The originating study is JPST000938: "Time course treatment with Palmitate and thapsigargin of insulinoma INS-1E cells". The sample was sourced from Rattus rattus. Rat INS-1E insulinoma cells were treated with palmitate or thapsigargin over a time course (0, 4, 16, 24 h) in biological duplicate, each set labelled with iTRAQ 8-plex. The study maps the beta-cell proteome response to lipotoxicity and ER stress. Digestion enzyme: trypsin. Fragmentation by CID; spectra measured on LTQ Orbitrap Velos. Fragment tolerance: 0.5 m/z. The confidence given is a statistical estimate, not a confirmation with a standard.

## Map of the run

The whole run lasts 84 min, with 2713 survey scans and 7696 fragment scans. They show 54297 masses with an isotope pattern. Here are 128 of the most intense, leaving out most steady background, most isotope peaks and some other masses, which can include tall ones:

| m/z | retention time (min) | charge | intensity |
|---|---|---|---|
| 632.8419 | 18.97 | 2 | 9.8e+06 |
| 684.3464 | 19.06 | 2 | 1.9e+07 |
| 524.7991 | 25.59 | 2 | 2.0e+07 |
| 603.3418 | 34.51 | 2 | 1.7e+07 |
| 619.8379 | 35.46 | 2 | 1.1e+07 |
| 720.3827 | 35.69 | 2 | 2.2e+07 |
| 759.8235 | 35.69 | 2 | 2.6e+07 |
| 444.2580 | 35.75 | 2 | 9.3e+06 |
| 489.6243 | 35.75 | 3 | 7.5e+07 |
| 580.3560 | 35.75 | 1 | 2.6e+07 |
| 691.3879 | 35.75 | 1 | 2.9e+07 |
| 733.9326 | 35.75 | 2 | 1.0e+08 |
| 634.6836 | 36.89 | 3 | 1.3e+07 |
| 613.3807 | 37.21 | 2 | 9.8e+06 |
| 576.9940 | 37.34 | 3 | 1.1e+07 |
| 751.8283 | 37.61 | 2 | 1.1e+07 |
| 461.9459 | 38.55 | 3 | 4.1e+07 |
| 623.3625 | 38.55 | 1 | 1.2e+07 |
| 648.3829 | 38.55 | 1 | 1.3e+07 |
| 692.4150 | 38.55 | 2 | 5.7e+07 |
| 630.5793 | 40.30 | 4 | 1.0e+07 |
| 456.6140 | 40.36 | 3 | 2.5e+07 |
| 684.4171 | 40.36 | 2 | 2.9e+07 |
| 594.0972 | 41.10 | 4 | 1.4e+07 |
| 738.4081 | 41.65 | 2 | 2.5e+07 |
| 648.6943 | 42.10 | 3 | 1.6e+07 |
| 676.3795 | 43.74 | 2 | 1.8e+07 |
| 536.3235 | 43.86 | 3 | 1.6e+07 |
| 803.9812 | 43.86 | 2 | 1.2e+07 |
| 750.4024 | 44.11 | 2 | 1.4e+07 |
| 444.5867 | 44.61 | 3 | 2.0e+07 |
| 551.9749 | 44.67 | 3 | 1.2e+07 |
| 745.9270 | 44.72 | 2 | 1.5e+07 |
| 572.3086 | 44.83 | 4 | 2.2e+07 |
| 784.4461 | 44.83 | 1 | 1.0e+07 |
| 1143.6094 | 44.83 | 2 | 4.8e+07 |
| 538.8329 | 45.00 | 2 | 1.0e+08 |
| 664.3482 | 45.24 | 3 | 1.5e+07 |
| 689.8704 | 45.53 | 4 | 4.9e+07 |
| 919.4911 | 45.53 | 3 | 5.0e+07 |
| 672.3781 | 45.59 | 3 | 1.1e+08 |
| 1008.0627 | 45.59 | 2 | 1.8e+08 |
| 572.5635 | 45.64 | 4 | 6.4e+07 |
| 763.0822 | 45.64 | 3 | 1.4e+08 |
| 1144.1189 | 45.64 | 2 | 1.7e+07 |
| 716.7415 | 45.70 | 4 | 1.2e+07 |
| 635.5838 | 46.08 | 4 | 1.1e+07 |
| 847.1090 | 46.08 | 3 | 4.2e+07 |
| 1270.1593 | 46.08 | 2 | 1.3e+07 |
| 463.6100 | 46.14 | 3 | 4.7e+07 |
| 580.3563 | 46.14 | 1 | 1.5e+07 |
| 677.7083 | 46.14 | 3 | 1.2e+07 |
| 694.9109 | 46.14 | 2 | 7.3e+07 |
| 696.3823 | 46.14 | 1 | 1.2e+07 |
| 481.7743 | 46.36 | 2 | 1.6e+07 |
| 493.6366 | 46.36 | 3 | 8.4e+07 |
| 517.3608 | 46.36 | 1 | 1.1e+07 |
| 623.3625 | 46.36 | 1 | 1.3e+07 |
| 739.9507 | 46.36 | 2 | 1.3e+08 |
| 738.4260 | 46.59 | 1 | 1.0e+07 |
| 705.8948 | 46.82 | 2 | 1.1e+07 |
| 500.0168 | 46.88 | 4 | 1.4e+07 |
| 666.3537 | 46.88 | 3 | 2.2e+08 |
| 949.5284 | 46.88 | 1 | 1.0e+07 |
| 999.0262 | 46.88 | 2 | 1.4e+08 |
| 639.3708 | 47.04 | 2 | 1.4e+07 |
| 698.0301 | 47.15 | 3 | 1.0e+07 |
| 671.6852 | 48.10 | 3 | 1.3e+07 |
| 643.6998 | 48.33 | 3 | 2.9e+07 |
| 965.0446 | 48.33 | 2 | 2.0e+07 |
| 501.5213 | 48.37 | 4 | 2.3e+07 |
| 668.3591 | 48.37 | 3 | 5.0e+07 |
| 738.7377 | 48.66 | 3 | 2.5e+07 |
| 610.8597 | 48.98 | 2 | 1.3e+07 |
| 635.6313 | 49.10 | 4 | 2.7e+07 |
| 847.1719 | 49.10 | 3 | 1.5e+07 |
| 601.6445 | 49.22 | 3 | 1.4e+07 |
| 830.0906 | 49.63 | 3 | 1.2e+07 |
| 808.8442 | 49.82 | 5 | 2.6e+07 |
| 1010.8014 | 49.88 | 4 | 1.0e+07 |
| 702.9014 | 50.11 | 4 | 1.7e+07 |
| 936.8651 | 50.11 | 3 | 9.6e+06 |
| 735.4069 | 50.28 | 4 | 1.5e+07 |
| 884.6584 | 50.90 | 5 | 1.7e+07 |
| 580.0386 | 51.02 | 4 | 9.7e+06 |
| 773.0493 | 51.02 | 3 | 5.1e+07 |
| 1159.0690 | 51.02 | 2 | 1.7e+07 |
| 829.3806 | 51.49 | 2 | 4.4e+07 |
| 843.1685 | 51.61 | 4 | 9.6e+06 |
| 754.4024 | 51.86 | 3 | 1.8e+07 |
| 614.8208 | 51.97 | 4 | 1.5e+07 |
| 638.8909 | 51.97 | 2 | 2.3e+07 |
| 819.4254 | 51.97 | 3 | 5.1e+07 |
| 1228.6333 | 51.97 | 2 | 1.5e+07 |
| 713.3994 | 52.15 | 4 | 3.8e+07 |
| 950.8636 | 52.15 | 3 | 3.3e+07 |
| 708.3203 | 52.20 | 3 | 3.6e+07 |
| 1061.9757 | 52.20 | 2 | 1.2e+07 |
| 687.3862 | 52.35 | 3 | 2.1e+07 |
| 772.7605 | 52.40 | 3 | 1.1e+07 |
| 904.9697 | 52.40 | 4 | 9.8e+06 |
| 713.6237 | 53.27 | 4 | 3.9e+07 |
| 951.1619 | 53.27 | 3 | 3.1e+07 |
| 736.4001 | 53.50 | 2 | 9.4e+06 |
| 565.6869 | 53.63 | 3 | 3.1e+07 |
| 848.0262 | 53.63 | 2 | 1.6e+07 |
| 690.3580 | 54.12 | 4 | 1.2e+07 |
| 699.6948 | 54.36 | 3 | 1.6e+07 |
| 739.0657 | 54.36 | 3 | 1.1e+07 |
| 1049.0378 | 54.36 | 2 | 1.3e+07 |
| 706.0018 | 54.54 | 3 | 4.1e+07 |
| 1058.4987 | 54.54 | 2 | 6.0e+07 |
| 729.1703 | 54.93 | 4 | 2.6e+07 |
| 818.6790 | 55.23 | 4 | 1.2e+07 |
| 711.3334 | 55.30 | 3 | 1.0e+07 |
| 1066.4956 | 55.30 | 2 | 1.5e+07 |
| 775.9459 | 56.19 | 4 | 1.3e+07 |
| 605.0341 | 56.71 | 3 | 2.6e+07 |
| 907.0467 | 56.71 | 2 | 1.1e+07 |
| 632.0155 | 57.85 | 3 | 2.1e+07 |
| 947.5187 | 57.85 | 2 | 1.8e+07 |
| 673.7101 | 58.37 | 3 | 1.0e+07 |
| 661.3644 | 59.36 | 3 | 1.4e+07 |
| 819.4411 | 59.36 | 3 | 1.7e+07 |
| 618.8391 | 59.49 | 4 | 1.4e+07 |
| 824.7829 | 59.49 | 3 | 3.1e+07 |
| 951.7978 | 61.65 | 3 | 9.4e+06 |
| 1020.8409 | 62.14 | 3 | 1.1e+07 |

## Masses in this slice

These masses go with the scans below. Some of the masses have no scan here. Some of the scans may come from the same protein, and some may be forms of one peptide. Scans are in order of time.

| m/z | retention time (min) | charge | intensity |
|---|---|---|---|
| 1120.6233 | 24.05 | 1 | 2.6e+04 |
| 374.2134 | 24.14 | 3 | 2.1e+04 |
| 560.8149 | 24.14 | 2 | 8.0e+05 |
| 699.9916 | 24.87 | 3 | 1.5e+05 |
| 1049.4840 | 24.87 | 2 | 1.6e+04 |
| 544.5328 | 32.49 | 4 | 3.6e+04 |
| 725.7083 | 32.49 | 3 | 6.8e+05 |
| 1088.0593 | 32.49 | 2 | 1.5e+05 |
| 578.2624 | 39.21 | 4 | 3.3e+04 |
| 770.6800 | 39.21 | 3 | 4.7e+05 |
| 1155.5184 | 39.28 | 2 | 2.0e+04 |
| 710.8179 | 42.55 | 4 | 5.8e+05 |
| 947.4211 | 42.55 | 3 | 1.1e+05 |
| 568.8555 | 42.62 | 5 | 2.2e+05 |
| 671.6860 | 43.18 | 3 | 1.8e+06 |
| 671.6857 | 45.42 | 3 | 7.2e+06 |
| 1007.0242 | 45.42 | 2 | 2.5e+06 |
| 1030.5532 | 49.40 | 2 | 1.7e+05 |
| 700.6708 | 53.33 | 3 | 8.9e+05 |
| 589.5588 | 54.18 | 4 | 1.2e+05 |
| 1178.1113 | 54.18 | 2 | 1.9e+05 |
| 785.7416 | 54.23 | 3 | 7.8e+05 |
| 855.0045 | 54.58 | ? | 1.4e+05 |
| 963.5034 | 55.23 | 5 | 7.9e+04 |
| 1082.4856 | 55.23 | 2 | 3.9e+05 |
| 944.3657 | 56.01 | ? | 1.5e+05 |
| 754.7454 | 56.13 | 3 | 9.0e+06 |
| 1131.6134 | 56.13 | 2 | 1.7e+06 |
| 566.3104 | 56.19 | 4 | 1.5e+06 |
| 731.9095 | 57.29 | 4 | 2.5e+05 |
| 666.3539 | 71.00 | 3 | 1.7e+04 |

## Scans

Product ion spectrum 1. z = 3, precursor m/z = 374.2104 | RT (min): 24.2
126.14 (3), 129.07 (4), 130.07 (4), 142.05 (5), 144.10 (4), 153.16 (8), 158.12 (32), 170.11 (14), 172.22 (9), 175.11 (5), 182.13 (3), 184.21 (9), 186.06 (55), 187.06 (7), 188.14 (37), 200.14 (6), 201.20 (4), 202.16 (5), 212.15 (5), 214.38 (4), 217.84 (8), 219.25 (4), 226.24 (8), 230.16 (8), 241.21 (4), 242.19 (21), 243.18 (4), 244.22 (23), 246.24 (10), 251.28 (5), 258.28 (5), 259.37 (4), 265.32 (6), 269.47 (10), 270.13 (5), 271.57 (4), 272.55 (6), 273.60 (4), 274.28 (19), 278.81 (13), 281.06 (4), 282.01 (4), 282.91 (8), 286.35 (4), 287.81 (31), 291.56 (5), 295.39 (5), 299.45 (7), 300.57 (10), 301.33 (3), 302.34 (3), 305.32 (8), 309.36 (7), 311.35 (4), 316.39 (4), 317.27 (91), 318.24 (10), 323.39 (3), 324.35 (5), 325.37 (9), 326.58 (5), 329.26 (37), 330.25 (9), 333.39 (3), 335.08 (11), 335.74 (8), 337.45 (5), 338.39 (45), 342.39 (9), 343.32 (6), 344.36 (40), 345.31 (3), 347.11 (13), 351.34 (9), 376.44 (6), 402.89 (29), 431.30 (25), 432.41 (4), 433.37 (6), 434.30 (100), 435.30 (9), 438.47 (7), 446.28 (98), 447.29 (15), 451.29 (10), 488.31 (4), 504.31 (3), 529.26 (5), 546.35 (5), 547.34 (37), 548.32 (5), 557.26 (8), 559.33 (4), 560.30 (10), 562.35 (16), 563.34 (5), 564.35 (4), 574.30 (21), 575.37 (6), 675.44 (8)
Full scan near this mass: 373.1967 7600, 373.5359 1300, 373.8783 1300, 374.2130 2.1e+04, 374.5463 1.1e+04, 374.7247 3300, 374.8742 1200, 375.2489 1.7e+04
Rank 1: (itraq8)-ELQEAAR
Posterior probability: 90%
Source protein: Drebrin-like protein (Dbnl, Q9JHL4, Rattus norvegicus) (or a close relative)
Fragment matches: 158.12 -> y1-NH3, 175.11 -> y1, 246.24 -> y2, 278.81 -> y5-H2O²⁺, 287.81 -> y5²⁺, 317.27 -> y3, 344.36 -> y6²⁺, 402.89 -> b4²⁺, 434.30 -> b1, 435.30 -> b1 iso1, 446.28 -> y4, 447.29 -> y4 iso1, 547.34 -> b2, 548.32 -> b2 iso1, 574.30 -> y5, 575.37 -> y5 iso1, 675.44 -> b3

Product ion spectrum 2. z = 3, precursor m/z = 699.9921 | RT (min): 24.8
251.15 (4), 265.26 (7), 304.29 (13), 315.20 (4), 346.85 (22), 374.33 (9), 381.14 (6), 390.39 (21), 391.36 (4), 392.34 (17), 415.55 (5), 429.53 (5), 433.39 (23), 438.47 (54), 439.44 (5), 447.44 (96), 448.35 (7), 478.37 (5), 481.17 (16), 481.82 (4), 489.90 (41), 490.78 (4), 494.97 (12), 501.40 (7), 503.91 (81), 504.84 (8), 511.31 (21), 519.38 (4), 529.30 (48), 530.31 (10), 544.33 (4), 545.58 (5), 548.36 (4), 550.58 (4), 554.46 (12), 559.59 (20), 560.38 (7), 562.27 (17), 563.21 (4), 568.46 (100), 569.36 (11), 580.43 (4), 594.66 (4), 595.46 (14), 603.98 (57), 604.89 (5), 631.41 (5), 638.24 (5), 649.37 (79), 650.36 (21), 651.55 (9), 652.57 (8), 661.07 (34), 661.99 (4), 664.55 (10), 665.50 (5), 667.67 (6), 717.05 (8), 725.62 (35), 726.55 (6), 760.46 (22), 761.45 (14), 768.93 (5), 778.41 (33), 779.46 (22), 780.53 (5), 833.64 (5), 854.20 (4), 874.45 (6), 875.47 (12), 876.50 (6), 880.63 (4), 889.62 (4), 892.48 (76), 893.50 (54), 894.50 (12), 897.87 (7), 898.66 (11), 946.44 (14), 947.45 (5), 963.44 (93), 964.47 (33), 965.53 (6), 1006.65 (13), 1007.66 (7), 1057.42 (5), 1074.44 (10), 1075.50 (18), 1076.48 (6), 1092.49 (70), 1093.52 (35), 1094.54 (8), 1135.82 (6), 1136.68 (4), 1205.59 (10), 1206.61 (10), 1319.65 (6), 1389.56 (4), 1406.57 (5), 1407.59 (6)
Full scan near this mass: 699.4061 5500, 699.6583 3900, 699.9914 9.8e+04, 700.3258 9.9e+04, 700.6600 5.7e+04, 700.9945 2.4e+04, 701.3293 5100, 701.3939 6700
Rank 1: (itraq8)-SHYSNIEANESEEER
Posterior probability: 99%
Source protein: Calpain small subunit 1 (Capns1, Q64537, Rattus norvegicus)
Fragment matches: 265.26 -> b2²⁺, 304.29 -> y2, 346.85 -> b3²⁺, 390.39 -> b4²⁺, 392.34 -> b1, 433.39 -> y3, 447.44 -> b5²⁺, 501.40 -> a2, 503.91 -> b6²⁺, 511.31 -> b2-H2O, 529.30 -> b2, 530.31 -> b2 iso1, 544.33 -> y4-H2O, 562.27 -> y4, 563.21 -> y4 iso1, 568.46 -> b7²⁺, 603.98 -> b8²⁺, 631.41 -> y5-H2O, 649.37 -> y5, 650.36 -> y5 iso1, 661.07 -> b9²⁺, 725.62 -> b10²⁺, 768.93 -> b11²⁺, 778.41 -> y6, 833.64 -> b12²⁺, 874.45 -> y7-H2O, 875.47 -> b5-H2O, 892.48 -> y7, 897.87 -> b13²⁺, 946.44 -> y8-NH3, 947.45 -> y8-NH3 iso1, 963.44 -> y8, 964.47 -> y8 iso1, 1006.65 -> b6, 1007.66 -> b6 iso1, 1075.50 -> y9-NH3, 1076.48 -> y9-NH3 iso1, 1092.49 -> y9, 1093.52 -> y9 iso1, 1205.59 -> y10, 1319.65 -> y11, 1406.57 -> y12, 1407.59 -> y12 iso1

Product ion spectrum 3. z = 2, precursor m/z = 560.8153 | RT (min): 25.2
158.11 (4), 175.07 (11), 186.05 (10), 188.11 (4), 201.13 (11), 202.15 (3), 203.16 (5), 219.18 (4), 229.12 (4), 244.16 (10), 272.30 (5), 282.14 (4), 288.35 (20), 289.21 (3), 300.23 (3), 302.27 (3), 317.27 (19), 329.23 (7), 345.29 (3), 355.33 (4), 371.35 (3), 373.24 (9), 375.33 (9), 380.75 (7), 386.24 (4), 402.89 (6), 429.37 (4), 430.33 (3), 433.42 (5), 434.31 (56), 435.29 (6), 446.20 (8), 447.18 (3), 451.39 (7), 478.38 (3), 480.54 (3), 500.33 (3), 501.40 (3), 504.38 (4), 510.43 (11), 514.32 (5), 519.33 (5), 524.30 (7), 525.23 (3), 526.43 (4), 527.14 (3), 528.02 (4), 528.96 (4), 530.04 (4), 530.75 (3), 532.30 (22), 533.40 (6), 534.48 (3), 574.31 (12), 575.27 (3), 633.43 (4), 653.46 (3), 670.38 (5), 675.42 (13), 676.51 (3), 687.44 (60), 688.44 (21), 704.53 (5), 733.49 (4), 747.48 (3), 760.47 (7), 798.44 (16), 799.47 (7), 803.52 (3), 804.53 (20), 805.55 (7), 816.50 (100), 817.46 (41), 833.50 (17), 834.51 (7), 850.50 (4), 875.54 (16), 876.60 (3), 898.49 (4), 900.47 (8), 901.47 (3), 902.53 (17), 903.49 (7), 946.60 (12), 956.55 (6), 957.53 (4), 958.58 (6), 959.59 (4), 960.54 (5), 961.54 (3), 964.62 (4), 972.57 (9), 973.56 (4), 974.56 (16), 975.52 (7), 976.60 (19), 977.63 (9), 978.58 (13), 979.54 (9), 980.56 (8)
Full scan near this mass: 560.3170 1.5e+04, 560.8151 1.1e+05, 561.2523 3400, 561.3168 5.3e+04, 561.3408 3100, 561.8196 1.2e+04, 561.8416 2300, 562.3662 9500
Same neutral mass as scan 1, at another charge. The peaks in common include that scan's b1, b3, y1, y3, y4 and y5.
Rank 1: (itraq8)-ELQEAAR
Posterior probability: 98%
Source protein: Drebrin-like protein (Dbnl, Q9JHL4, Rattus norvegicus) (or a close relative)
Fragment matches: 158.11 -> y1-NH3, 175.07 -> y1, 300.23 -> y3-NH3, 317.27 -> y3, 434.31 -> b1, 435.29 -> b1 iso1, 446.20 -> y4, 447.18 -> y4 iso1, 519.33 -> a2, 574.31 -> y5, 575.27 -> y5 iso1, 670.38 -> y6-NH3, 675.42 -> b3, 676.51 -> b3 iso1, 687.44 -> y6, 688.44 -> y6 iso1, 804.53 -> b4, 805.55 -> b4 iso1, 875.54 -> b5, 876.60 -> b5 iso1, 946.60 -> b6

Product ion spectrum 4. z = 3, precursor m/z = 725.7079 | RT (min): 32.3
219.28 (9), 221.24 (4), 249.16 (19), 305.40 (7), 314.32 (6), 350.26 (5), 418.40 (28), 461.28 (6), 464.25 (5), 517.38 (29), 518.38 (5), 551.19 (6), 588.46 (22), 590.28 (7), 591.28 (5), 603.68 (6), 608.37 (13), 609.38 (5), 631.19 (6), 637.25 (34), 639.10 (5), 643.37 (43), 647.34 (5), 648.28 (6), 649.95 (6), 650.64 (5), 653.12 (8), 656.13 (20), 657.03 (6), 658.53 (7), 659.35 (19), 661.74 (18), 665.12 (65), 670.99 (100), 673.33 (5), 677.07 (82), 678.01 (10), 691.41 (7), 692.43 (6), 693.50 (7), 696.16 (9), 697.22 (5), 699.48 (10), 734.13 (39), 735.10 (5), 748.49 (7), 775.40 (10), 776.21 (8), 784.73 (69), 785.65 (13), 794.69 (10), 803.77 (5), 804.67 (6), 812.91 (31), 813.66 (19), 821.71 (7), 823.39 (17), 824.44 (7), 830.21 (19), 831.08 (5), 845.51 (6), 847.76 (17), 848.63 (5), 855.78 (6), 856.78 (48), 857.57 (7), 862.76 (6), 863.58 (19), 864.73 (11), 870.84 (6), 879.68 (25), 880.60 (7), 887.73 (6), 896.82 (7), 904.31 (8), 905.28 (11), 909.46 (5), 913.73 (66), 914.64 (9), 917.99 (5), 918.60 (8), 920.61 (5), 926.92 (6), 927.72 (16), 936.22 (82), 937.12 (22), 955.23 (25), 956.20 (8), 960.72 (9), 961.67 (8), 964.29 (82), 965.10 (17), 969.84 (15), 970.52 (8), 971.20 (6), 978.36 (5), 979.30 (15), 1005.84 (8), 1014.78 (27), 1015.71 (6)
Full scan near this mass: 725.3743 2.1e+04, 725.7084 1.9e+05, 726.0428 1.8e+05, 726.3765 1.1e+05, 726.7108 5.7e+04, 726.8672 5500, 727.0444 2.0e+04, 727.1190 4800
Rank 1: (itraq8)-IVAC(cam)DGK(itraq8)NTGSNTTE
Posterior probability: 99%
Source protein: Transcription initiation factor IIA subunit 2 (Gtf2a2, O08950, Rattus norvegicus)
Fragment matches: 249.16 -> y2, 350.26 -> y3, 418.40 -> b1, 464.25 -> y4, 517.38 -> b2, 518.38 -> b2 iso1, 551.19 -> y5, 588.46 -> b3, 590.28 -> y6-H2O, 608.37 -> y6, 609.38 -> y6 iso1, 677.07 -> b7²⁺, 734.13 -> b8²⁺, 748.49 -> b4, 784.73 -> b9²⁺, 794.69 -> y12²⁺, 812.91 -> b10²⁺, 823.39 -> y8, 824.44 -> y8 iso1, 830.21 -> y13²⁺, 845.51 -> b5-H2O, 856.78 -> b11²⁺, 863.58 -> b5, 864.73 -> b5 iso1, 879.68 -> y14²⁺, 913.73 -> b12²⁺, 920.61 -> b6, 955.23 -> b13-H2O²⁺, 964.29 -> b13²⁺, 1014.78 -> b14²⁺

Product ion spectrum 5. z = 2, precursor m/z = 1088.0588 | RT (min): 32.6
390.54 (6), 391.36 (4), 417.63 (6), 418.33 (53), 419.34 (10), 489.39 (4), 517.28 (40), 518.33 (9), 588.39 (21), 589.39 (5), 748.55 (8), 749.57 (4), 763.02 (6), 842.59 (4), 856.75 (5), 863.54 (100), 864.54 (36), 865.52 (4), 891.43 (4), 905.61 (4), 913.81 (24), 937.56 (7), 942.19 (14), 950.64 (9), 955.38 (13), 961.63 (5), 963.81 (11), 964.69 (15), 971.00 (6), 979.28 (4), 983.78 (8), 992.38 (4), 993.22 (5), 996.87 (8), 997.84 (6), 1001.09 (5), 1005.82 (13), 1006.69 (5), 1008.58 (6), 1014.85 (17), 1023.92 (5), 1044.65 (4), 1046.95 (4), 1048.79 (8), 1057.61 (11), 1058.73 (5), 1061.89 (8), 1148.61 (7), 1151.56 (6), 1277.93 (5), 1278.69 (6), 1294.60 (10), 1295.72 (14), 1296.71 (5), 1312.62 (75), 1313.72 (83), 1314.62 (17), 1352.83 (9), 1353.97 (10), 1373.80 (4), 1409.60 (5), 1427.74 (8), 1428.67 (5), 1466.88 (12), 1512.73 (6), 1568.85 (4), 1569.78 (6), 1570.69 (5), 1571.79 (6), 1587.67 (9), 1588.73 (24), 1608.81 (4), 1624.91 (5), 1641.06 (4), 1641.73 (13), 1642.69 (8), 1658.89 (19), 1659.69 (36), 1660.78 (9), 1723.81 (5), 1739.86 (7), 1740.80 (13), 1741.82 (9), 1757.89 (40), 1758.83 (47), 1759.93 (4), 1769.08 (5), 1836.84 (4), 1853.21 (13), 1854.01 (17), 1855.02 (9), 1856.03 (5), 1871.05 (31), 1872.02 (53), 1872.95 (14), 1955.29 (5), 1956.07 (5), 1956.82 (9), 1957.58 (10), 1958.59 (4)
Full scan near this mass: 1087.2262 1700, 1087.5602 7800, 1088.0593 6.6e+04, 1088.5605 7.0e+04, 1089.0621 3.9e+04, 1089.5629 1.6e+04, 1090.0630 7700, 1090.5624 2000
The same neutral mass as scan 4, in a different charge state and at about the same time. Recurring here: scan 4's b1, b2, b3, b4, b5, b12²⁺ and b14²⁺.
Rank 1: (itraq8)-IVAC(cam)DGK(itraq8)NTGSNTTE
Posterior probability: 99%
Source protein: Transcription initiation factor IIA subunit 2 (Gtf2a2, O08950, Rattus norvegicus)
Fragment matches: 418.33 -> b1, 419.34 -> b1 iso1, 489.39 -> a2, 517.28 -> b2, 518.33 -> b2 iso1, 588.39 -> b3, 589.39 -> b3 iso1, 748.55 -> b4, 749.57 -> b4 iso1, 863.54 -> b5, 864.54 -> b5 iso1, 913.81 -> b12²⁺, 1014.85 -> b14²⁺, 1294.60 -> y10-H2O, 1295.72 -> y10-NH3, 1296.71 -> y10-NH3 iso1, 1312.62 -> y10, 1352.83 -> b7, 1409.60 -> y11-H2O, 1427.74 -> y11, 1428.67 -> y11 iso1, 1466.88 -> b8, 1569.78 -> y12-H2O, 1587.67 -> y12, 1624.91 -> b10, 1641.73 -> y13-NH3, 1642.69 -> y13-NH3 iso1, 1658.89 -> y13, 1739.86 -> y14-H2O, 1740.80 -> y14-NH3, 1741.82 -> y14-NH3 iso1, 1757.89 -> y14, 1758.83 -> y14 iso1

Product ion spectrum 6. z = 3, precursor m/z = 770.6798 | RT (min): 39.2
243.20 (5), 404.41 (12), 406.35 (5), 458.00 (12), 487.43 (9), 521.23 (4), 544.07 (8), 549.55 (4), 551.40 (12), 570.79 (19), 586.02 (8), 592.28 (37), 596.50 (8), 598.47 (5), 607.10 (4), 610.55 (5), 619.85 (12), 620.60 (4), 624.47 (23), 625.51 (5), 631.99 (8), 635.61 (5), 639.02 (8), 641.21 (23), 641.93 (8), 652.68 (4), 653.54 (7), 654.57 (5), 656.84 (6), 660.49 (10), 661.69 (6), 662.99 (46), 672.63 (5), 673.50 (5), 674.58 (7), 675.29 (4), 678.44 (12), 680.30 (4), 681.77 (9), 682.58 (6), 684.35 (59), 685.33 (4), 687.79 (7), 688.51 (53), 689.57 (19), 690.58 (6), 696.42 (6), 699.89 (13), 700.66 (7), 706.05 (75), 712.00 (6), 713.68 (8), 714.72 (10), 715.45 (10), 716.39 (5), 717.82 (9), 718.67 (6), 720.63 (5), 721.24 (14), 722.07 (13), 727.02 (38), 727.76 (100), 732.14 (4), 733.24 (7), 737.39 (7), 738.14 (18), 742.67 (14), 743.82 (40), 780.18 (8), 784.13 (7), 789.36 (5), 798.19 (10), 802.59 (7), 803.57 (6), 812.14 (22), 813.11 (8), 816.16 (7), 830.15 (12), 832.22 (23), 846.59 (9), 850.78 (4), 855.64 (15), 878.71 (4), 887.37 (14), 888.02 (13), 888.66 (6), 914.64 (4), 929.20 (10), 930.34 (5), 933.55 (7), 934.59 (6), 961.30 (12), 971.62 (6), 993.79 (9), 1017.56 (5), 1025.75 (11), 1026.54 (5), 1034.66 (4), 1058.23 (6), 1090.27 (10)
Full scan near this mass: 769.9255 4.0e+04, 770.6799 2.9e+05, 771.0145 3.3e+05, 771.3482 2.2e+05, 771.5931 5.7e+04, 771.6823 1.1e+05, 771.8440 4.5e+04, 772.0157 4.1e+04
Rank 1: (itraq8)-VM(ox)HPETM(ox)NTSGHDFEEL
Posterior probability: 99%
Source protein: Neuroserpin (Serpini1, Q9JLD2, Rattus norvegicus)
Fragment matches: 404.41 -> b1, 551.40 -> b2, 592.28 -> b13³⁺, 639.02 -> b8²⁺, 641.21 -> b14³⁺, 660.49 -> a3, 684.35 -> b15³⁺, 688.51 -> b3, 727.02 -> b16³⁺, 789.36 -> y6, 812.14 -> y14²⁺, 830.15 -> b12²⁺, 846.59 -> y7, 887.37 -> b13²⁺, 961.30 -> b14²⁺, 1025.75 -> b15²⁺, 1090.27 -> b16²⁺

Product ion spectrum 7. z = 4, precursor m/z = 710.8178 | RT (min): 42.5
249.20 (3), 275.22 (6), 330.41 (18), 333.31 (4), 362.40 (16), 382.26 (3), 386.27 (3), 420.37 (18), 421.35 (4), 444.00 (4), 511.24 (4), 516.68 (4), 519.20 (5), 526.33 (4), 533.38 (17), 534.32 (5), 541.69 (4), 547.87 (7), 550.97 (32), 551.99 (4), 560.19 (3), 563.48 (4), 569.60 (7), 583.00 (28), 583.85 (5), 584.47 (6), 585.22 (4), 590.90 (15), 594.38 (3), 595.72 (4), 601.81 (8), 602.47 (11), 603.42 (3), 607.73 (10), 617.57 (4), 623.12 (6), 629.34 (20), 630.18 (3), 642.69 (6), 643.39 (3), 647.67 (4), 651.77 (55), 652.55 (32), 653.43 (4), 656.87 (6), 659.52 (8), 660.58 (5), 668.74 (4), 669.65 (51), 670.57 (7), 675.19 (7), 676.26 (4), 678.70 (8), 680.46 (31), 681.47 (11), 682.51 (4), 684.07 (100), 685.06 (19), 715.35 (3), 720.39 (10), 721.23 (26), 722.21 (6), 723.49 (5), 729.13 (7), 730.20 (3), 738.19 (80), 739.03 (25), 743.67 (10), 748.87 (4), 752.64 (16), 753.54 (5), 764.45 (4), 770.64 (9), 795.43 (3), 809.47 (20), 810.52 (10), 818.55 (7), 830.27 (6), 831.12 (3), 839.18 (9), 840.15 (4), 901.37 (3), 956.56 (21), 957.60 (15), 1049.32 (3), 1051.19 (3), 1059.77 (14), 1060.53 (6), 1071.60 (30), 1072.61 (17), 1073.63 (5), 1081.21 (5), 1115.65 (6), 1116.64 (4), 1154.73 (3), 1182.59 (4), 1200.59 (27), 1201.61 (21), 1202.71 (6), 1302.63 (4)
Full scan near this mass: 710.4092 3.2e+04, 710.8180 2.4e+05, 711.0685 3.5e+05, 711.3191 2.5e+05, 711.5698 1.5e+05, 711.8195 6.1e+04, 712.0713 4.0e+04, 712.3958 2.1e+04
Rank 1: (itraq8)-RM(ox)DYYDSDHHEDFEFISGTR
Posterior probability: 99%
Source protein: Bifunctional 3'-phosphoadenosine 5'-phosphosulfate synthase 1 (Papss1, A0A0G2K0L0, Rattus norvegicus)
Fragment matches: 333.31 -> y3, 362.40 -> b3²⁺, 420.37 -> y4, 421.35 -> y4 iso1, 533.38 -> y5, 534.32 -> y5 iso1, 583.00 -> b6²⁺, 590.90 -> b11³⁺, 629.34 -> b12³⁺, 669.65 -> y11²⁺, 680.46 -> y6, 681.47 -> y6 iso1, 684.07 -> b8²⁺, 721.23 -> b14³⁺, 723.49 -> b3, 738.19 -> y12²⁺, 752.64 -> b9²⁺, 795.43 -> y13²⁺, 809.47 -> y7, 810.52 -> y7 iso1, 839.18 -> y14²⁺, 956.56 -> y8, 957.60 -> y8 iso1, 1059.77 -> y17²⁺, 1071.60 -> y9, 1072.61 -> y9 iso1, 1200.59 -> y10, 1201.61 -> y10 iso1

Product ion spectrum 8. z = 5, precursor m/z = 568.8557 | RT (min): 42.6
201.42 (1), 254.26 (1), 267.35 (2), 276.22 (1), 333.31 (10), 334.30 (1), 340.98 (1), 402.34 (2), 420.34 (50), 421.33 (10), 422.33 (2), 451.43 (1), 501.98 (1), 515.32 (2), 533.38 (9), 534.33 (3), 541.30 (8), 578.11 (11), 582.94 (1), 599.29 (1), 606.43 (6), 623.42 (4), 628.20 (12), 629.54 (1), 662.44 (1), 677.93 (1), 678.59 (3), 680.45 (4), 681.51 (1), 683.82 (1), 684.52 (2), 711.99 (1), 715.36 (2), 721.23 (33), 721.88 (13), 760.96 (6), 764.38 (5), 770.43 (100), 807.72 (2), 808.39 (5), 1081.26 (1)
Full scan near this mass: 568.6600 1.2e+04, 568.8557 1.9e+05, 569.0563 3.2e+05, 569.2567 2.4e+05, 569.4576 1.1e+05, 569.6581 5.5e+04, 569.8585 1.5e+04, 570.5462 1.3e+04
The same neutral mass as scan 7, at another charge and at about the same time. Recurring here: scan 7's b14³⁺, y3, y4, y5 and y6.
Rank 1: (itraq8)-RM(ox)DYYDSDHHEDFEFISGTR
Posterior probability: 90%
Source protein: Bifunctional 3'-phosphoadenosine 5'-phosphosulfate synthase 1 (Papss1, A0A0G2K0L0, Rattus norvegicus)
Fragment matches: 333.31 -> y3, 420.34 -> y4, 421.33 -> y4 iso1, 533.38 -> y5, 534.33 -> y5 iso1, 680.45 -> y6, 681.51 -> y6 iso1, 721.23 -> b14³⁺, 770.43 -> b15³⁺, 807.72 -> b16³⁺

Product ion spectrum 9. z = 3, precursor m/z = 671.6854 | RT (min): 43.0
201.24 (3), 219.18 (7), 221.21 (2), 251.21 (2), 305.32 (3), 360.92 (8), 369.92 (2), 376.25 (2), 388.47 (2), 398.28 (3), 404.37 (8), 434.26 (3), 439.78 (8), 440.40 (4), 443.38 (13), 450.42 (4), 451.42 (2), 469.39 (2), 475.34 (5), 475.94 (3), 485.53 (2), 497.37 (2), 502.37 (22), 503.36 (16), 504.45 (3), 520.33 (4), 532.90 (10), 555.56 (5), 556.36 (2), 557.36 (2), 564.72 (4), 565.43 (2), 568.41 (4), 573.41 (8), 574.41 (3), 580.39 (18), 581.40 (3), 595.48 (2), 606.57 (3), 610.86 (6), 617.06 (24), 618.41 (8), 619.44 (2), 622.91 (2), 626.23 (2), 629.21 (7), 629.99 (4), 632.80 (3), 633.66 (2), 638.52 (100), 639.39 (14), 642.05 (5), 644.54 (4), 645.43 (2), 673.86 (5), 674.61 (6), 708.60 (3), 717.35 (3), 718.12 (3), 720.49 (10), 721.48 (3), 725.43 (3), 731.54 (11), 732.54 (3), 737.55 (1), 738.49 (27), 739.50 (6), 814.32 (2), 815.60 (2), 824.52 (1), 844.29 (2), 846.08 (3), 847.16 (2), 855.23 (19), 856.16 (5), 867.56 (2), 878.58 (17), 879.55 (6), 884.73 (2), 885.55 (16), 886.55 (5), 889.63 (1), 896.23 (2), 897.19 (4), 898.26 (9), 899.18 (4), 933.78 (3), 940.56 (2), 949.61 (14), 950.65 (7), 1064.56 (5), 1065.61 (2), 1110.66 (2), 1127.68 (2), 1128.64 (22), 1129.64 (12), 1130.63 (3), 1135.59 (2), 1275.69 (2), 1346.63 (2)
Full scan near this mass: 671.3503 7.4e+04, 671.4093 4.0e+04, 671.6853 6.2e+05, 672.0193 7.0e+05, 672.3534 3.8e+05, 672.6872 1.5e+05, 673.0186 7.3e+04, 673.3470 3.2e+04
Rank 1: (itraq8)-VVDLM(ox)AYM(diox)ASK(itraq8)E
Posterior probability: 90%
Source protein: Glyceraldehyde-3-phosphate dehydrogenase (Gapdh, P04797, Rattus norvegicus)
Fragment matches: 369.92 -> y4²⁺, 404.37 -> b1, 439.78 -> b5²⁺, 532.90 -> y6²⁺, 568.41 -> y7²⁺, 580.39 -> y2, 581.40 -> y2 iso1, 618.41 -> b3, 619.44 -> b3 iso1, 638.52 -> b8²⁺, 642.05 -> y8²⁺, 673.86 -> b9²⁺, 720.49 -> y4-H2O, 731.54 -> b4, 732.54 -> b4 iso1, 738.49 -> y4, 739.50 -> y4 iso1, 878.58 -> b5, 879.55 -> b5 iso1, 933.78 -> b11²⁺, 949.61 -> b6, 950.65 -> b6 iso1, 1064.56 -> y6, 1065.61 -> y6 iso1, 1135.59 -> y7, 1275.69 -> b8

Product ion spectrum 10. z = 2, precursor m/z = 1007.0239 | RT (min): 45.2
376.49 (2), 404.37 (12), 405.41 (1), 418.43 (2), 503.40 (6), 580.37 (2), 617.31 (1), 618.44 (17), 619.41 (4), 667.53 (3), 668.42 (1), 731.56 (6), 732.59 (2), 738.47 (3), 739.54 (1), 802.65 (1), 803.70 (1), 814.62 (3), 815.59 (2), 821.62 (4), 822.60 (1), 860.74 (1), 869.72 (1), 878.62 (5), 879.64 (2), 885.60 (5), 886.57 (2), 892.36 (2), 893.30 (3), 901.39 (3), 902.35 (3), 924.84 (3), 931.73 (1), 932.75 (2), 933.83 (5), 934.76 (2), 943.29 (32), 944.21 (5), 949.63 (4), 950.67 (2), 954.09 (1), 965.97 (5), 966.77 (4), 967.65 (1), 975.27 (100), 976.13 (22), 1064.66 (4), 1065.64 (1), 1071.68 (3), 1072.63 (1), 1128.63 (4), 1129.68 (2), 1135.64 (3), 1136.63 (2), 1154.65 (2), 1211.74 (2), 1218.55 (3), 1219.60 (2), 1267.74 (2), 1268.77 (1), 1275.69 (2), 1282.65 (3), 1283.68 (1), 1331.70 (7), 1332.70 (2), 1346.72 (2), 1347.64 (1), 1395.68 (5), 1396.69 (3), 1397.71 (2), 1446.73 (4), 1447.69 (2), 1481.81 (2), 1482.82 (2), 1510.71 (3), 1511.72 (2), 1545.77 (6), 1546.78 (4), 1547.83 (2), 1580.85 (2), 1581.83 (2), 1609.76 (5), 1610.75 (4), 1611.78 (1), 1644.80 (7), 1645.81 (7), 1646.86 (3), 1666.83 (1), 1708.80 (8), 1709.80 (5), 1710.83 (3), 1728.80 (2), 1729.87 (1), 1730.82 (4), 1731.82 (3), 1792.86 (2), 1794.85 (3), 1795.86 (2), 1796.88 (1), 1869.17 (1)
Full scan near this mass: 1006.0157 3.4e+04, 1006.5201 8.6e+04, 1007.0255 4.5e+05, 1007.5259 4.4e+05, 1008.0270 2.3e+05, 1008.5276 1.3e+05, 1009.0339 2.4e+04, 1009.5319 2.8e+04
The same neutral mass as scan 9, in a different charge state, but 2 min later. The peaks in common include scan 9's b3, b4, b5, b6, b8, y4, y6 and y7.
Rank 1: (itraq8)-VVDLM(ox)AYM(diox)ASK(itraq8)E
Posterior probability: 90%
Source protein: Glyceraldehyde-3-phosphate dehydrogenase (Gapdh, P04797, Rattus norvegicus)
Fragment matches: 404.37 -> b1, 405.41 -> b1 iso1, 503.40 -> b2, 618.44 -> b3, 619.41 -> b3 iso1, 667.53 -> y3, 668.42 -> y3 iso1, 731.56 -> b4, 732.59 -> b4 iso1, 738.47 -> y4, 739.54 -> y4 iso1, 878.62 -> b5, 879.64 -> b5 iso1, 901.39 -> y5, 949.63 -> b6, 950.67 -> b6 iso1, 1064.66 -> y6, 1065.64 -> y6 iso1, 1135.64 -> y7, 1136.63 -> y7 iso1, 1275.69 -> b8, 1282.65 -> y8, 1283.68 -> y8 iso1, 1346.72 -> b9, 1347.64 -> b9 iso1, 1395.68 -> y9, 1396.69 -> y9 iso1, 1510.71 -> y10, 1511.72 -> y10 iso1, 1609.76 -> y11, 1610.75 -> y11 iso1

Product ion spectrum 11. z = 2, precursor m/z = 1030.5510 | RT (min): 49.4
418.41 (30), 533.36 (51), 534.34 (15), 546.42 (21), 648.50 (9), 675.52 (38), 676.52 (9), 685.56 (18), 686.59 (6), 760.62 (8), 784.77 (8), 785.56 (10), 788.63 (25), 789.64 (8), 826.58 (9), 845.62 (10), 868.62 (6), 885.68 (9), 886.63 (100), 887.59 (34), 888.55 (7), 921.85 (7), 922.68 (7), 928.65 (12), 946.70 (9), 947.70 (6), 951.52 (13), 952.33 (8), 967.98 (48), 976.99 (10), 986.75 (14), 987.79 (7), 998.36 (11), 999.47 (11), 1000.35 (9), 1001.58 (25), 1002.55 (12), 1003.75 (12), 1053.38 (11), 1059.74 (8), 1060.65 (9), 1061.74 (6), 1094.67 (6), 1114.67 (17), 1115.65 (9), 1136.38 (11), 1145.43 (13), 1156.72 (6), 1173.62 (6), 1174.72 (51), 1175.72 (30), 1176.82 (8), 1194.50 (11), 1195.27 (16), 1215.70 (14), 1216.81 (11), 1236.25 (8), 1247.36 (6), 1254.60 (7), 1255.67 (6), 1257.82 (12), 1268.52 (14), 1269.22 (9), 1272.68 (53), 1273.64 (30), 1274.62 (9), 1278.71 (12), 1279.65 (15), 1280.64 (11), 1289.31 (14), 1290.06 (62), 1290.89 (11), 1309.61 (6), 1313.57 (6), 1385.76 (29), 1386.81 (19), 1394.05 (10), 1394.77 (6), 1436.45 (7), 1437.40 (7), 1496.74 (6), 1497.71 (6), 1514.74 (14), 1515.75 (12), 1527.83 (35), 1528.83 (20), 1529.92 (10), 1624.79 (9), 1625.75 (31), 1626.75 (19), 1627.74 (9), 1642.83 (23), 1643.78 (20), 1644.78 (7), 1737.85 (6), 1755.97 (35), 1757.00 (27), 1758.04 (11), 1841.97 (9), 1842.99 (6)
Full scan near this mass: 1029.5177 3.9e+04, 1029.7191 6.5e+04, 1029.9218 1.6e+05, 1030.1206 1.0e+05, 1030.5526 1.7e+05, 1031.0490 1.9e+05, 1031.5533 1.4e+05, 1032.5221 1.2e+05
Rank 1: (itraq8)-IQELGTLDTHDSLGTR
Posterior probability: 99%
Source protein: PIH1 domain-containing protein 1 (Pih1d1, Q4V7F5, Rattus norvegicus)
Fragment matches: 418.41 -> b1, 533.36 -> y5, 534.34 -> y5 iso1, 546.42 -> b2, 648.50 -> y6, 675.52 -> b3, 676.52 -> b3 iso1, 760.62 -> a4, 785.56 -> y7, 788.63 -> b4, 789.64 -> b4 iso1, 845.62 -> b5, 868.62 -> y8-H2O, 886.63 -> y8, 887.59 -> y8 iso1, 928.65 -> b6-H2O, 946.70 -> b6, 947.70 -> b6 iso1, 1001.58 -> y9, 1002.55 -> y9 iso1, 1059.74 -> b7, 1114.67 -> y10, 1115.65 -> y10 iso1, 1156.72 -> b8-H2O, 1174.72 -> b8, 1175.72 -> b8 iso1, 1215.70 -> y11, 1216.81 -> y11 iso1, 1254.60 -> y12-H2O, 1257.82 -> b9-H2O, 1272.68 -> y12, 1273.64 -> y12 iso1, 1385.76 -> y13, 1386.81 -> y13 iso1, 1394.77 -> b10-H2O, 1496.74 -> y14-H2O, 1514.74 -> y14, 1515.75 -> y14 iso1, 1527.83 -> b11, 1528.83 -> b11 iso1, 1642.83 -> y15, 1643.78 -> y15 iso1

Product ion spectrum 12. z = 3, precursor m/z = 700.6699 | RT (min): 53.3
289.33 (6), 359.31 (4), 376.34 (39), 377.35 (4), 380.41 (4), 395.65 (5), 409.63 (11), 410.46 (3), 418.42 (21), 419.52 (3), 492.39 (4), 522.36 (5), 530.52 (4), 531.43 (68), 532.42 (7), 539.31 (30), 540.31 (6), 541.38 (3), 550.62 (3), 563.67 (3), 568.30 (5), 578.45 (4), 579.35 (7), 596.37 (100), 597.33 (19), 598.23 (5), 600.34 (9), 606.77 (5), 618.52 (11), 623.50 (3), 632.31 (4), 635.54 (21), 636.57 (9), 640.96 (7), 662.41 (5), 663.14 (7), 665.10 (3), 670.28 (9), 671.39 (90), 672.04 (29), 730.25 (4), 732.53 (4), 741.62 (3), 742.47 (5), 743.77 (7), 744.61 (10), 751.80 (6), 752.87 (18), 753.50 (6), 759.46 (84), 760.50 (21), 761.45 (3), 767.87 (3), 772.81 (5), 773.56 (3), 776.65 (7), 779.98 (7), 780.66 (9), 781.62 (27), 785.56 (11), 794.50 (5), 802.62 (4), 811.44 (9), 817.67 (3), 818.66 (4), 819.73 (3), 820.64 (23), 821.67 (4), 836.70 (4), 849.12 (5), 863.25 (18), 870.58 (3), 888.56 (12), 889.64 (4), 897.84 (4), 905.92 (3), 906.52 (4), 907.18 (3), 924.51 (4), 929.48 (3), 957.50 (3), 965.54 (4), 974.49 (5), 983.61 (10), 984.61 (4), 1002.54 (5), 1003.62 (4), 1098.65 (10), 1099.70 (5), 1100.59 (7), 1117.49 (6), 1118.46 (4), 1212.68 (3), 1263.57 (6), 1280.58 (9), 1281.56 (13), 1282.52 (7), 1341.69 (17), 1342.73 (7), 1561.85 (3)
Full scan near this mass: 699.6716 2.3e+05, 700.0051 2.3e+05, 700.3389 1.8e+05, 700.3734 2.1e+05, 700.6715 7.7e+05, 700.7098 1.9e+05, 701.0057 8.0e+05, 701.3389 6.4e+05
Rank 1: (itraq8)-LISW(ox)YDNEYGYSNR
Posterior probability: 90%
Source protein: Glyceraldehyde-3-phosphate dehydrogenase (Gapdh, P04797, Rattus norvegicus)
Fragment matches: 289.33 -> y2, 376.34 -> y3, 377.35 -> y3 iso1, 418.42 -> b1, 419.52 -> b1 iso1, 522.36 -> y4-NH3, 531.43 -> b2, 532.42 -> b2 iso1, 539.31 -> y4, 540.31 -> y4 iso1, 578.45 -> y5-H2O, 579.35 -> y5-NH3, 596.37 -> y5, 597.33 -> y5 iso1, 618.52 -> b3, 640.96 -> y10²⁺, 671.39 -> b8²⁺, 752.87 -> b9²⁺, 759.46 -> y6, 760.50 -> y6 iso1, 781.62 -> b10²⁺, 785.56 -> y12²⁺, 802.62 -> b4-H2O, 820.64 -> b4, 821.67 -> b4 iso1, 863.25 -> b11²⁺, 888.56 -> y7, 889.64 -> y7 iso1, 906.52 -> b12²⁺, 983.61 -> b5, 984.61 -> b5 iso1, 1002.54 -> y8, 1098.65 -> b6, 1099.70 -> b6 iso1, 1117.49 -> y9, 1118.46 -> y9 iso1, 1212.68 -> b7, 1280.58 -> y10, 1341.69 -> b8, 1342.73 -> b8 iso1, 1561.85 -> b10

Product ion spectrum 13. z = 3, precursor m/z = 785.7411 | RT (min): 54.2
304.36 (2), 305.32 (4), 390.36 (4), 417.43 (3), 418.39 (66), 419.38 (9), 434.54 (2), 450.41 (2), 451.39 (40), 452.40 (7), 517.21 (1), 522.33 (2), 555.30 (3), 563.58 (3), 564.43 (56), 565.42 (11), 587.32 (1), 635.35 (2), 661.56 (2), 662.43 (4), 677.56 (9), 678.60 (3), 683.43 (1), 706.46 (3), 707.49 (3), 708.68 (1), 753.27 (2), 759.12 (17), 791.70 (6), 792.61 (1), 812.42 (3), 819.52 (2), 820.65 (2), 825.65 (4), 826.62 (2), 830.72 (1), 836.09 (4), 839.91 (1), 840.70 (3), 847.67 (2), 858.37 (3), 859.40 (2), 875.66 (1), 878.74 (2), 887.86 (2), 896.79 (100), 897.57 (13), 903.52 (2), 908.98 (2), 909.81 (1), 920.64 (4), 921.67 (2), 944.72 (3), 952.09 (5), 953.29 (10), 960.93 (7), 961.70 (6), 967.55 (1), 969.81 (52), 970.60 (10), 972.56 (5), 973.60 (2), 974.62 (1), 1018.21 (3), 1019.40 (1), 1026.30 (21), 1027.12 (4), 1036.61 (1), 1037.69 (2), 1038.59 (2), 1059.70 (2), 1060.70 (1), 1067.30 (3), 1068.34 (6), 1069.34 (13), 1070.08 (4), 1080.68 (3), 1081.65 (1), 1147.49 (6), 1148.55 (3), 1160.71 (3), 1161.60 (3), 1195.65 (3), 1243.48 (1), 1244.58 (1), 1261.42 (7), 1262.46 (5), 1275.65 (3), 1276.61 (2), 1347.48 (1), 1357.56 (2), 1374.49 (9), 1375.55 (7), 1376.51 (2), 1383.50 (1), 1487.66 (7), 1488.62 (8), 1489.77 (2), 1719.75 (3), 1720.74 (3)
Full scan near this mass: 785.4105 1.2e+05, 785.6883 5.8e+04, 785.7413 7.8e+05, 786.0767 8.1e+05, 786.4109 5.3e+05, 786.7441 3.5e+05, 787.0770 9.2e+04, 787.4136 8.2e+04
Rank 1: (itraq8)-IPFYM(ox)STDC(cam)ENLLK(itraq8)
Posterior probability: 99%
Source protein: Serine/threonine-protein kinase MARK2 (Mark2, O08679, Rattus norvegicus) (or a close relative)
Fragment matches: 390.36 -> a1, 418.39 -> b1, 419.38 -> b1 iso1, 451.39 -> y1, 452.40 -> y1 iso1, 564.43 -> y2, 565.42 -> y2 iso1, 662.43 -> b3, 677.56 -> y3, 678.60 -> y3 iso1, 791.70 -> y4, 792.61 -> y4 iso1, 825.65 -> b4, 826.62 -> b4 iso1, 896.79 -> b12²⁺, 920.64 -> y5, 921.67 -> y5 iso1, 953.29 -> b13²⁺, 969.81 -> y13²⁺, 972.56 -> b5, 973.60 -> b5 iso1, 1059.70 -> b6, 1060.70 -> b6 iso1, 1080.68 -> y6, 1081.65 -> y6 iso1, 1160.71 -> b7, 1195.65 -> y7, 1275.65 -> b8, 1276.61 -> b8 iso1

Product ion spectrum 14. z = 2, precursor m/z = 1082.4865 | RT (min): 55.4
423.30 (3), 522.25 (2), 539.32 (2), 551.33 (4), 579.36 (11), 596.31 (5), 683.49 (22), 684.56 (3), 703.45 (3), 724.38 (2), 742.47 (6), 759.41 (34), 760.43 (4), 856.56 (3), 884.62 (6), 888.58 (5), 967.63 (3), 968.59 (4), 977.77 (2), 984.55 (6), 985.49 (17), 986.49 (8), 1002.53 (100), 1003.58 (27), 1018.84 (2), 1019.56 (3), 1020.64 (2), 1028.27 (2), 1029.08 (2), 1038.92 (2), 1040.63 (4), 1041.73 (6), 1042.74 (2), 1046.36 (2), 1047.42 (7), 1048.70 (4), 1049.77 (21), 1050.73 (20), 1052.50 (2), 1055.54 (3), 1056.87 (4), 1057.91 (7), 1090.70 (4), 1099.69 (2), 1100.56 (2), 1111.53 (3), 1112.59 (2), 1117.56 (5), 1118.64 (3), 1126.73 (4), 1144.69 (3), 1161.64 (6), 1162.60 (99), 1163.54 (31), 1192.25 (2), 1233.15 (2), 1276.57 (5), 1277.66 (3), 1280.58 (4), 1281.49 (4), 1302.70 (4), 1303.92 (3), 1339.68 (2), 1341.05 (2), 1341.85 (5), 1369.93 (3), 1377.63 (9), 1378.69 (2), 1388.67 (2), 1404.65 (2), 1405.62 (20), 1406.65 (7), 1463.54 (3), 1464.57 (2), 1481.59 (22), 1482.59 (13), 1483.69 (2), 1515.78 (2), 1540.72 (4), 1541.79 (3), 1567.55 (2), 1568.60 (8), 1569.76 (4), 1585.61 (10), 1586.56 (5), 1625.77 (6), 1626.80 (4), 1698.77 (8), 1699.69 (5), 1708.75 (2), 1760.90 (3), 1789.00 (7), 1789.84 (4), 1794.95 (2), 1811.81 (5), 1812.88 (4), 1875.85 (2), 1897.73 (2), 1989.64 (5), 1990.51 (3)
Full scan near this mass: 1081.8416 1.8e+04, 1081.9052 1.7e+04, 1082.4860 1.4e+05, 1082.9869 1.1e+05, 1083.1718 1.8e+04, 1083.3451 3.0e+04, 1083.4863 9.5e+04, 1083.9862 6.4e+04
Against scan 12, this peptide measures about 63.97 Da heavier. The peaks in common include that scan's y4, y5, y6, y8, y9 and y10. Moved by the same mass: scan 12's b4 to 884.62, b5 to 1047.42, b6 to 1162.60, b7 to 1276.57, b8 to 1405.62.
Rank 1: (itraq8)-LIS(ph)WYDNEYGYSNR
Posterior probability: 75%
Competing matches: (itraq8)-LISWY(ph)DNEYGYSNR - 20%
The peaks do not settle the modification site.
Source protein: Glyceraldehyde-3-phosphate dehydrogenase (Gapdh, P04797, Rattus norvegicus)
Fragment matches (first sequence): 522.25 -> y4-NH3, 539.32 -> y4, 579.36 -> y5-NH3, 596.31 -> y5, 759.41 -> y6, 760.43 -> y6 iso1, 856.56 -> a4, 884.62 -> b4, 984.55 -> y8-H2O, 985.49 -> y8-NH3, 986.49 -> y8-NH3 iso1, 1002.53 -> y8, 1003.58 -> y8 iso1, 1019.56 -> a5, 1047.42 -> b5, 1117.56 -> y9, 1118.64 -> y9 iso1, 1144.69 -> b6-H2O, 1162.60 -> b6, 1163.54 -> b6 iso1, 1276.57 -> b7, 1277.66 -> b7 iso1, 1280.58 -> y10, 1281.49 -> y10 iso1, 1377.63 -> a8, 1388.67 -> b8-NH3, 1405.62 -> b8, 1406.65 -> b8 iso1, 1568.60 -> b9, 1569.76 -> b9 iso1, 1625.77 -> b10, 1626.80 -> b10 iso1, 1789.00 -> b11, 1789.84 -> b11 iso1, 1875.85 -> b12

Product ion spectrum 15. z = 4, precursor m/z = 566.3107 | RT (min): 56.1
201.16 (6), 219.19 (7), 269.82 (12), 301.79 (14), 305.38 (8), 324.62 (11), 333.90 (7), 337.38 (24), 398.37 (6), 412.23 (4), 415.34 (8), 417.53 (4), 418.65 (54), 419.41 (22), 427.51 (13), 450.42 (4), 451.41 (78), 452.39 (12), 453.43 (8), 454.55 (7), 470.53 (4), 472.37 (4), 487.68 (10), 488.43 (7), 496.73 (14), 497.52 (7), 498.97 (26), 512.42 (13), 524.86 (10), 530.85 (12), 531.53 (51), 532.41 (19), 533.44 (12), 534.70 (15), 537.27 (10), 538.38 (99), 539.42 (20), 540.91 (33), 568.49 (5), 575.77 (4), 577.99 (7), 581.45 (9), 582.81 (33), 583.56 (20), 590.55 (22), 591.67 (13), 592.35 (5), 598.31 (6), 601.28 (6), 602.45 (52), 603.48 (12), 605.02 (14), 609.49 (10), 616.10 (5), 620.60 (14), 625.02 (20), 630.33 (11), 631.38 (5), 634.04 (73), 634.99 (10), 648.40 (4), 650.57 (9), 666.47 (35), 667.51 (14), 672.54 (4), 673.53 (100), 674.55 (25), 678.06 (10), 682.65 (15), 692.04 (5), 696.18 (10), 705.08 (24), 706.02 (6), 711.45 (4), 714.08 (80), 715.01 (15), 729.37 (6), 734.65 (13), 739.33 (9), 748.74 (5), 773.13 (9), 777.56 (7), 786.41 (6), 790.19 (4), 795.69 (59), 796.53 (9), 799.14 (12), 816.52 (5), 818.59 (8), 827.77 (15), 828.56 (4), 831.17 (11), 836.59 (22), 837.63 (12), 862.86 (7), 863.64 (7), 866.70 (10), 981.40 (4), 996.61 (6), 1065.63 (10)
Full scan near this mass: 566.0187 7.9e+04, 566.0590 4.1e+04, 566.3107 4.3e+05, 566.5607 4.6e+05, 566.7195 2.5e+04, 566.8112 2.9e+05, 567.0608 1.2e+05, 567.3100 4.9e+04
Rank 1: (itraq8)-LIAAYC(cam)SVGDIEGASK(itraq8)
Posterior probability: 99%
Source protein: Leucine-rich PPR motif-containing protein, mitochondrial (Lrpprc, Q5SGE0, Rattus norvegicus)
Fragment matches: 269.82 -> y2²⁺, 305.38 -> y3²⁺, 333.90 -> y4²⁺, 398.37 -> y5²⁺, 451.41 -> y1, 452.39 -> y1 iso1, 512.42 -> y7²⁺, 531.53 -> b2, 532.41 -> b2 iso1, 538.38 -> y2, 539.42 -> y2 iso1, 540.91 -> y8²⁺, 582.81 -> b8-H2O²⁺, 590.55 -> y9²⁺, 602.45 -> b3, 603.48 -> b3 iso1, 609.49 -> y3, 620.60 -> b9²⁺, 634.04 -> y10²⁺, 666.47 -> y4, 667.51 -> y4 iso1, 673.53 -> b4, 674.55 -> b4 iso1, 678.06 -> b10²⁺, 714.08 -> y11²⁺, 734.65 -> b11²⁺, 777.56 -> y5-H2O, 795.69 -> y12²⁺, 799.14 -> b12²⁺, 827.77 -> b13²⁺, 831.17 -> y13²⁺, 836.59 -> b5, 837.63 -> b5 iso1, 866.70 -> y14²⁺, 996.61 -> b6, 1065.63 -> b7-H2O

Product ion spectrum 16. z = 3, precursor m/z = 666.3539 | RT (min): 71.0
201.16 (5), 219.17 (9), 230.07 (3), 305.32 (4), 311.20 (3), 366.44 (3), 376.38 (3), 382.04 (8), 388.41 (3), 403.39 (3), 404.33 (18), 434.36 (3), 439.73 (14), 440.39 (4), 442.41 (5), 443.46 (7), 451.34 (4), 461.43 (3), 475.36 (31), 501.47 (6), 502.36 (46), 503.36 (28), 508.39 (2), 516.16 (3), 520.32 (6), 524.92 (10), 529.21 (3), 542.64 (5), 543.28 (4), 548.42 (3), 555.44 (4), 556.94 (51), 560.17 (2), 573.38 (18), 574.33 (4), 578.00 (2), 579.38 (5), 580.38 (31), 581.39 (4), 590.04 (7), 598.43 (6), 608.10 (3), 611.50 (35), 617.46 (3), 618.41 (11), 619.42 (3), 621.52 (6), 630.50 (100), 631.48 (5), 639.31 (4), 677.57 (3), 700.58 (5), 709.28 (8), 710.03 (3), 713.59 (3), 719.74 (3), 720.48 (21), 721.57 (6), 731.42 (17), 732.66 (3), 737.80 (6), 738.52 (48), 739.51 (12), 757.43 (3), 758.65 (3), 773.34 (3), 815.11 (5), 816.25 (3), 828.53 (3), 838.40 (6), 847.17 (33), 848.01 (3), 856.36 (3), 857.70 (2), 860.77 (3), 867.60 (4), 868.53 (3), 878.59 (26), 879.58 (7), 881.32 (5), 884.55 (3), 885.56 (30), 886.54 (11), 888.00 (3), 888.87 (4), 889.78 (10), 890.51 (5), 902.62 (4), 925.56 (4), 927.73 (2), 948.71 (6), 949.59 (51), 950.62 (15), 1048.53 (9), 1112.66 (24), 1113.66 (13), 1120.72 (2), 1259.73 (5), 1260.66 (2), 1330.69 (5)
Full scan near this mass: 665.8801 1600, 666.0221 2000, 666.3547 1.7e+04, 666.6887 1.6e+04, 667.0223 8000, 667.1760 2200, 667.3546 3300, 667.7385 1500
Against scan 10, the neutral mass is about 15.99 Da lighter. The peaks in common include that scan's b1, b3, b4, b5, b6 and y4. Shifted by that mass: scan 10's b8 to 1259.73, b9 to 1330.69, y5 to 885.56, y6 to 1048.53.
Rank 1: (itraq8)-VVDLM(ox)AYM(ox)ASK(itraq8)E
Posterior probability: 99%
Source protein: Glyceraldehyde-3-phosphate dehydrogenase (Gapdh, P04797, Rattus norvegicus)
Fragment matches: 376.38 -> a1, 404.33 -> b1, 439.73 -> b5²⁺, 475.36 -> a2 or b6²⁺, 524.92 -> y6²⁺, 556.94 -> b7²⁺, 580.38 -> y2, 581.39 -> y2 iso1, 618.41 -> b3, 619.42 -> b3 iso1, 630.50 -> b8²⁺, 709.28 -> b10²⁺, 720.48 -> y4-H2O, 721.57 -> y4-H2O iso1, 731.42 -> b4, 738.52 -> y4, 739.51 -> y4 iso1, 878.59 -> b5, 879.58 -> b5 iso1, 885.56 -> y5, 886.54 -> y5 iso1, 925.56 -> b11²⁺, 949.59 -> b6, 950.62 -> b6 iso1, 1048.53 -> y6, 1112.66 -> b7, 1113.66 -> b7 iso1, 1259.73 -> b8, 1260.66 -> b8 iso1, 1330.69 -> b9

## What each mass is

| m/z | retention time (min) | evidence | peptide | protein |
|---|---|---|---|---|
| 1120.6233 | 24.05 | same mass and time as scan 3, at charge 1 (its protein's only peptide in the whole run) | (itraq8)-ELQEAAR | Dbnl (or a close relative) (rests on one peptide) |
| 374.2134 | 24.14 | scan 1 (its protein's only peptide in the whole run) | (itraq8)-ELQEAAR | Dbnl (or a close relative) (rests on one peptide) |
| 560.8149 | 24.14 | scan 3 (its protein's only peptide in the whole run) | (itraq8)-ELQEAAR | Dbnl (or a close relative) (rests on one peptide) |
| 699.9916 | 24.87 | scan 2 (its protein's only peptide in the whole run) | (itraq8)-SHYSNIEANESEEER | Capns1 (rests on one peptide) |
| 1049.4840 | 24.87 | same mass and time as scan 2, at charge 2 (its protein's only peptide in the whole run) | (itraq8)-SHYSNIEANESEEER | Capns1 (rests on one peptide) |
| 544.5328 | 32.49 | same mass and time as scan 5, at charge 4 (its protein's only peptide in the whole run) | (itraq8)-IVAC(cam)DGK(itraq8)NTGSNTTE | Gtf2a2 (rests on one peptide) |
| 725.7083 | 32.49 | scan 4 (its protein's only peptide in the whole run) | (itraq8)-IVAC(cam)DGK(itraq8)NTGSNTTE | Gtf2a2 (rests on one peptide) |
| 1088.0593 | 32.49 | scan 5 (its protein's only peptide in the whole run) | (itraq8)-IVAC(cam)DGK(itraq8)NTGSNTTE | Gtf2a2 (rests on one peptide) |
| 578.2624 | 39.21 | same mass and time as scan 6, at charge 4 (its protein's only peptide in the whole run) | (itraq8)-VM(ox)HPETM(ox)NTSGHDFEEL | Serpini1 (rests on one peptide) |
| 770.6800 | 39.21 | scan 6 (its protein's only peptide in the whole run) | (itraq8)-VM(ox)HPETM(ox)NTSGHDFEEL | Serpini1 (rests on one peptide) |
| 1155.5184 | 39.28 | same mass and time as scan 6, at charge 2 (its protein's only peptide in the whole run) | (itraq8)-VM(ox)HPETM(ox)NTSGHDFEEL | Serpini1 (rests on one peptide) |
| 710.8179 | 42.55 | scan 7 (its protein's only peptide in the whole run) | (itraq8)-RM(ox)DYYDSDHHEDFEFISGTR | Papss1 (rests on one peptide) |
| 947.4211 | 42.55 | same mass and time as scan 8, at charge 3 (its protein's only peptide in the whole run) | (itraq8)-RM(ox)DYYDSDHHEDFEFISGTR | Papss1 (rests on one peptide) |
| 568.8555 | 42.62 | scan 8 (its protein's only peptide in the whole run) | (itraq8)-RM(ox)DYYDSDHHEDFEFISGTR | Papss1 (rests on one peptide) |
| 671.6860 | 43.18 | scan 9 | (itraq8)-VVDLM(ox)AYM(diox)ASK(itraq8)E | Gapdh |
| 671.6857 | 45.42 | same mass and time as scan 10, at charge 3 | (itraq8)-VVDLM(ox)AYM(diox)ASK(itraq8)E | Gapdh |
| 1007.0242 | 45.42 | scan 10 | (itraq8)-VVDLM(ox)AYM(diox)ASK(itraq8)E | Gapdh |
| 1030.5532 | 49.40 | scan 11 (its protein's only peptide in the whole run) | (itraq8)-IQELGTLDTHDSLGTR | Pih1d1 (rests on one peptide) |
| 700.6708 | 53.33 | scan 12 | (itraq8)-LISW(ox)YDNEYGYSNR | Gapdh |
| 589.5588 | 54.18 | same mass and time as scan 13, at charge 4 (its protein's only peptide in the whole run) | (itraq8)-IPFYM(ox)STDC(cam)ENLLK(itraq8) | Mark2 (or a close relative) (rests on one peptide) |
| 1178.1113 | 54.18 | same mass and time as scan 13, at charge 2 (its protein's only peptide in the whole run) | (itraq8)-IPFYM(ox)STDC(cam)ENLLK(itraq8) | Mark2 (or a close relative) (rests on one peptide) |
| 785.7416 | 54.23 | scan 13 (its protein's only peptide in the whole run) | (itraq8)-IPFYM(ox)STDC(cam)ENLLK(itraq8) | Mark2 (or a close relative) (rests on one peptide) |
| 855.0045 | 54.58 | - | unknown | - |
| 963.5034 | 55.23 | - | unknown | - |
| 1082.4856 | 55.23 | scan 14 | (itraq8)-LIS(ph)WYDNEYGYSNR (site uncertain) | Gapdh |
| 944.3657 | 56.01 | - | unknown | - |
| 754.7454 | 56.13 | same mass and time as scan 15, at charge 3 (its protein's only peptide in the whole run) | (itraq8)-LIAAYC(cam)SVGDIEGASK(itraq8) | Lrpprc (rests on one peptide) |
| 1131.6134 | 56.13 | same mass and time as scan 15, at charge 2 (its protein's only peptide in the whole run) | (itraq8)-LIAAYC(cam)SVGDIEGASK(itraq8) | Lrpprc (rests on one peptide) |
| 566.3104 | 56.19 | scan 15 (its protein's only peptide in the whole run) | (itraq8)-LIAAYC(cam)SVGDIEGASK(itraq8) | Lrpprc (rests on one peptide) |
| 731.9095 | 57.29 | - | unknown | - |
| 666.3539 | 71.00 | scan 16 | (itraq8)-VVDLM(ox)AYM(ox)ASK(itraq8)E | Gapdh |

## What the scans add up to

- Scans 9, 10, 12, 14 and 16: 2 peptides of Glyceraldehyde-3-phosphate dehydrogenase (Gapdh, P04797, Rattus norvegicus). These scans cover residues 308-333 of its 333 residues.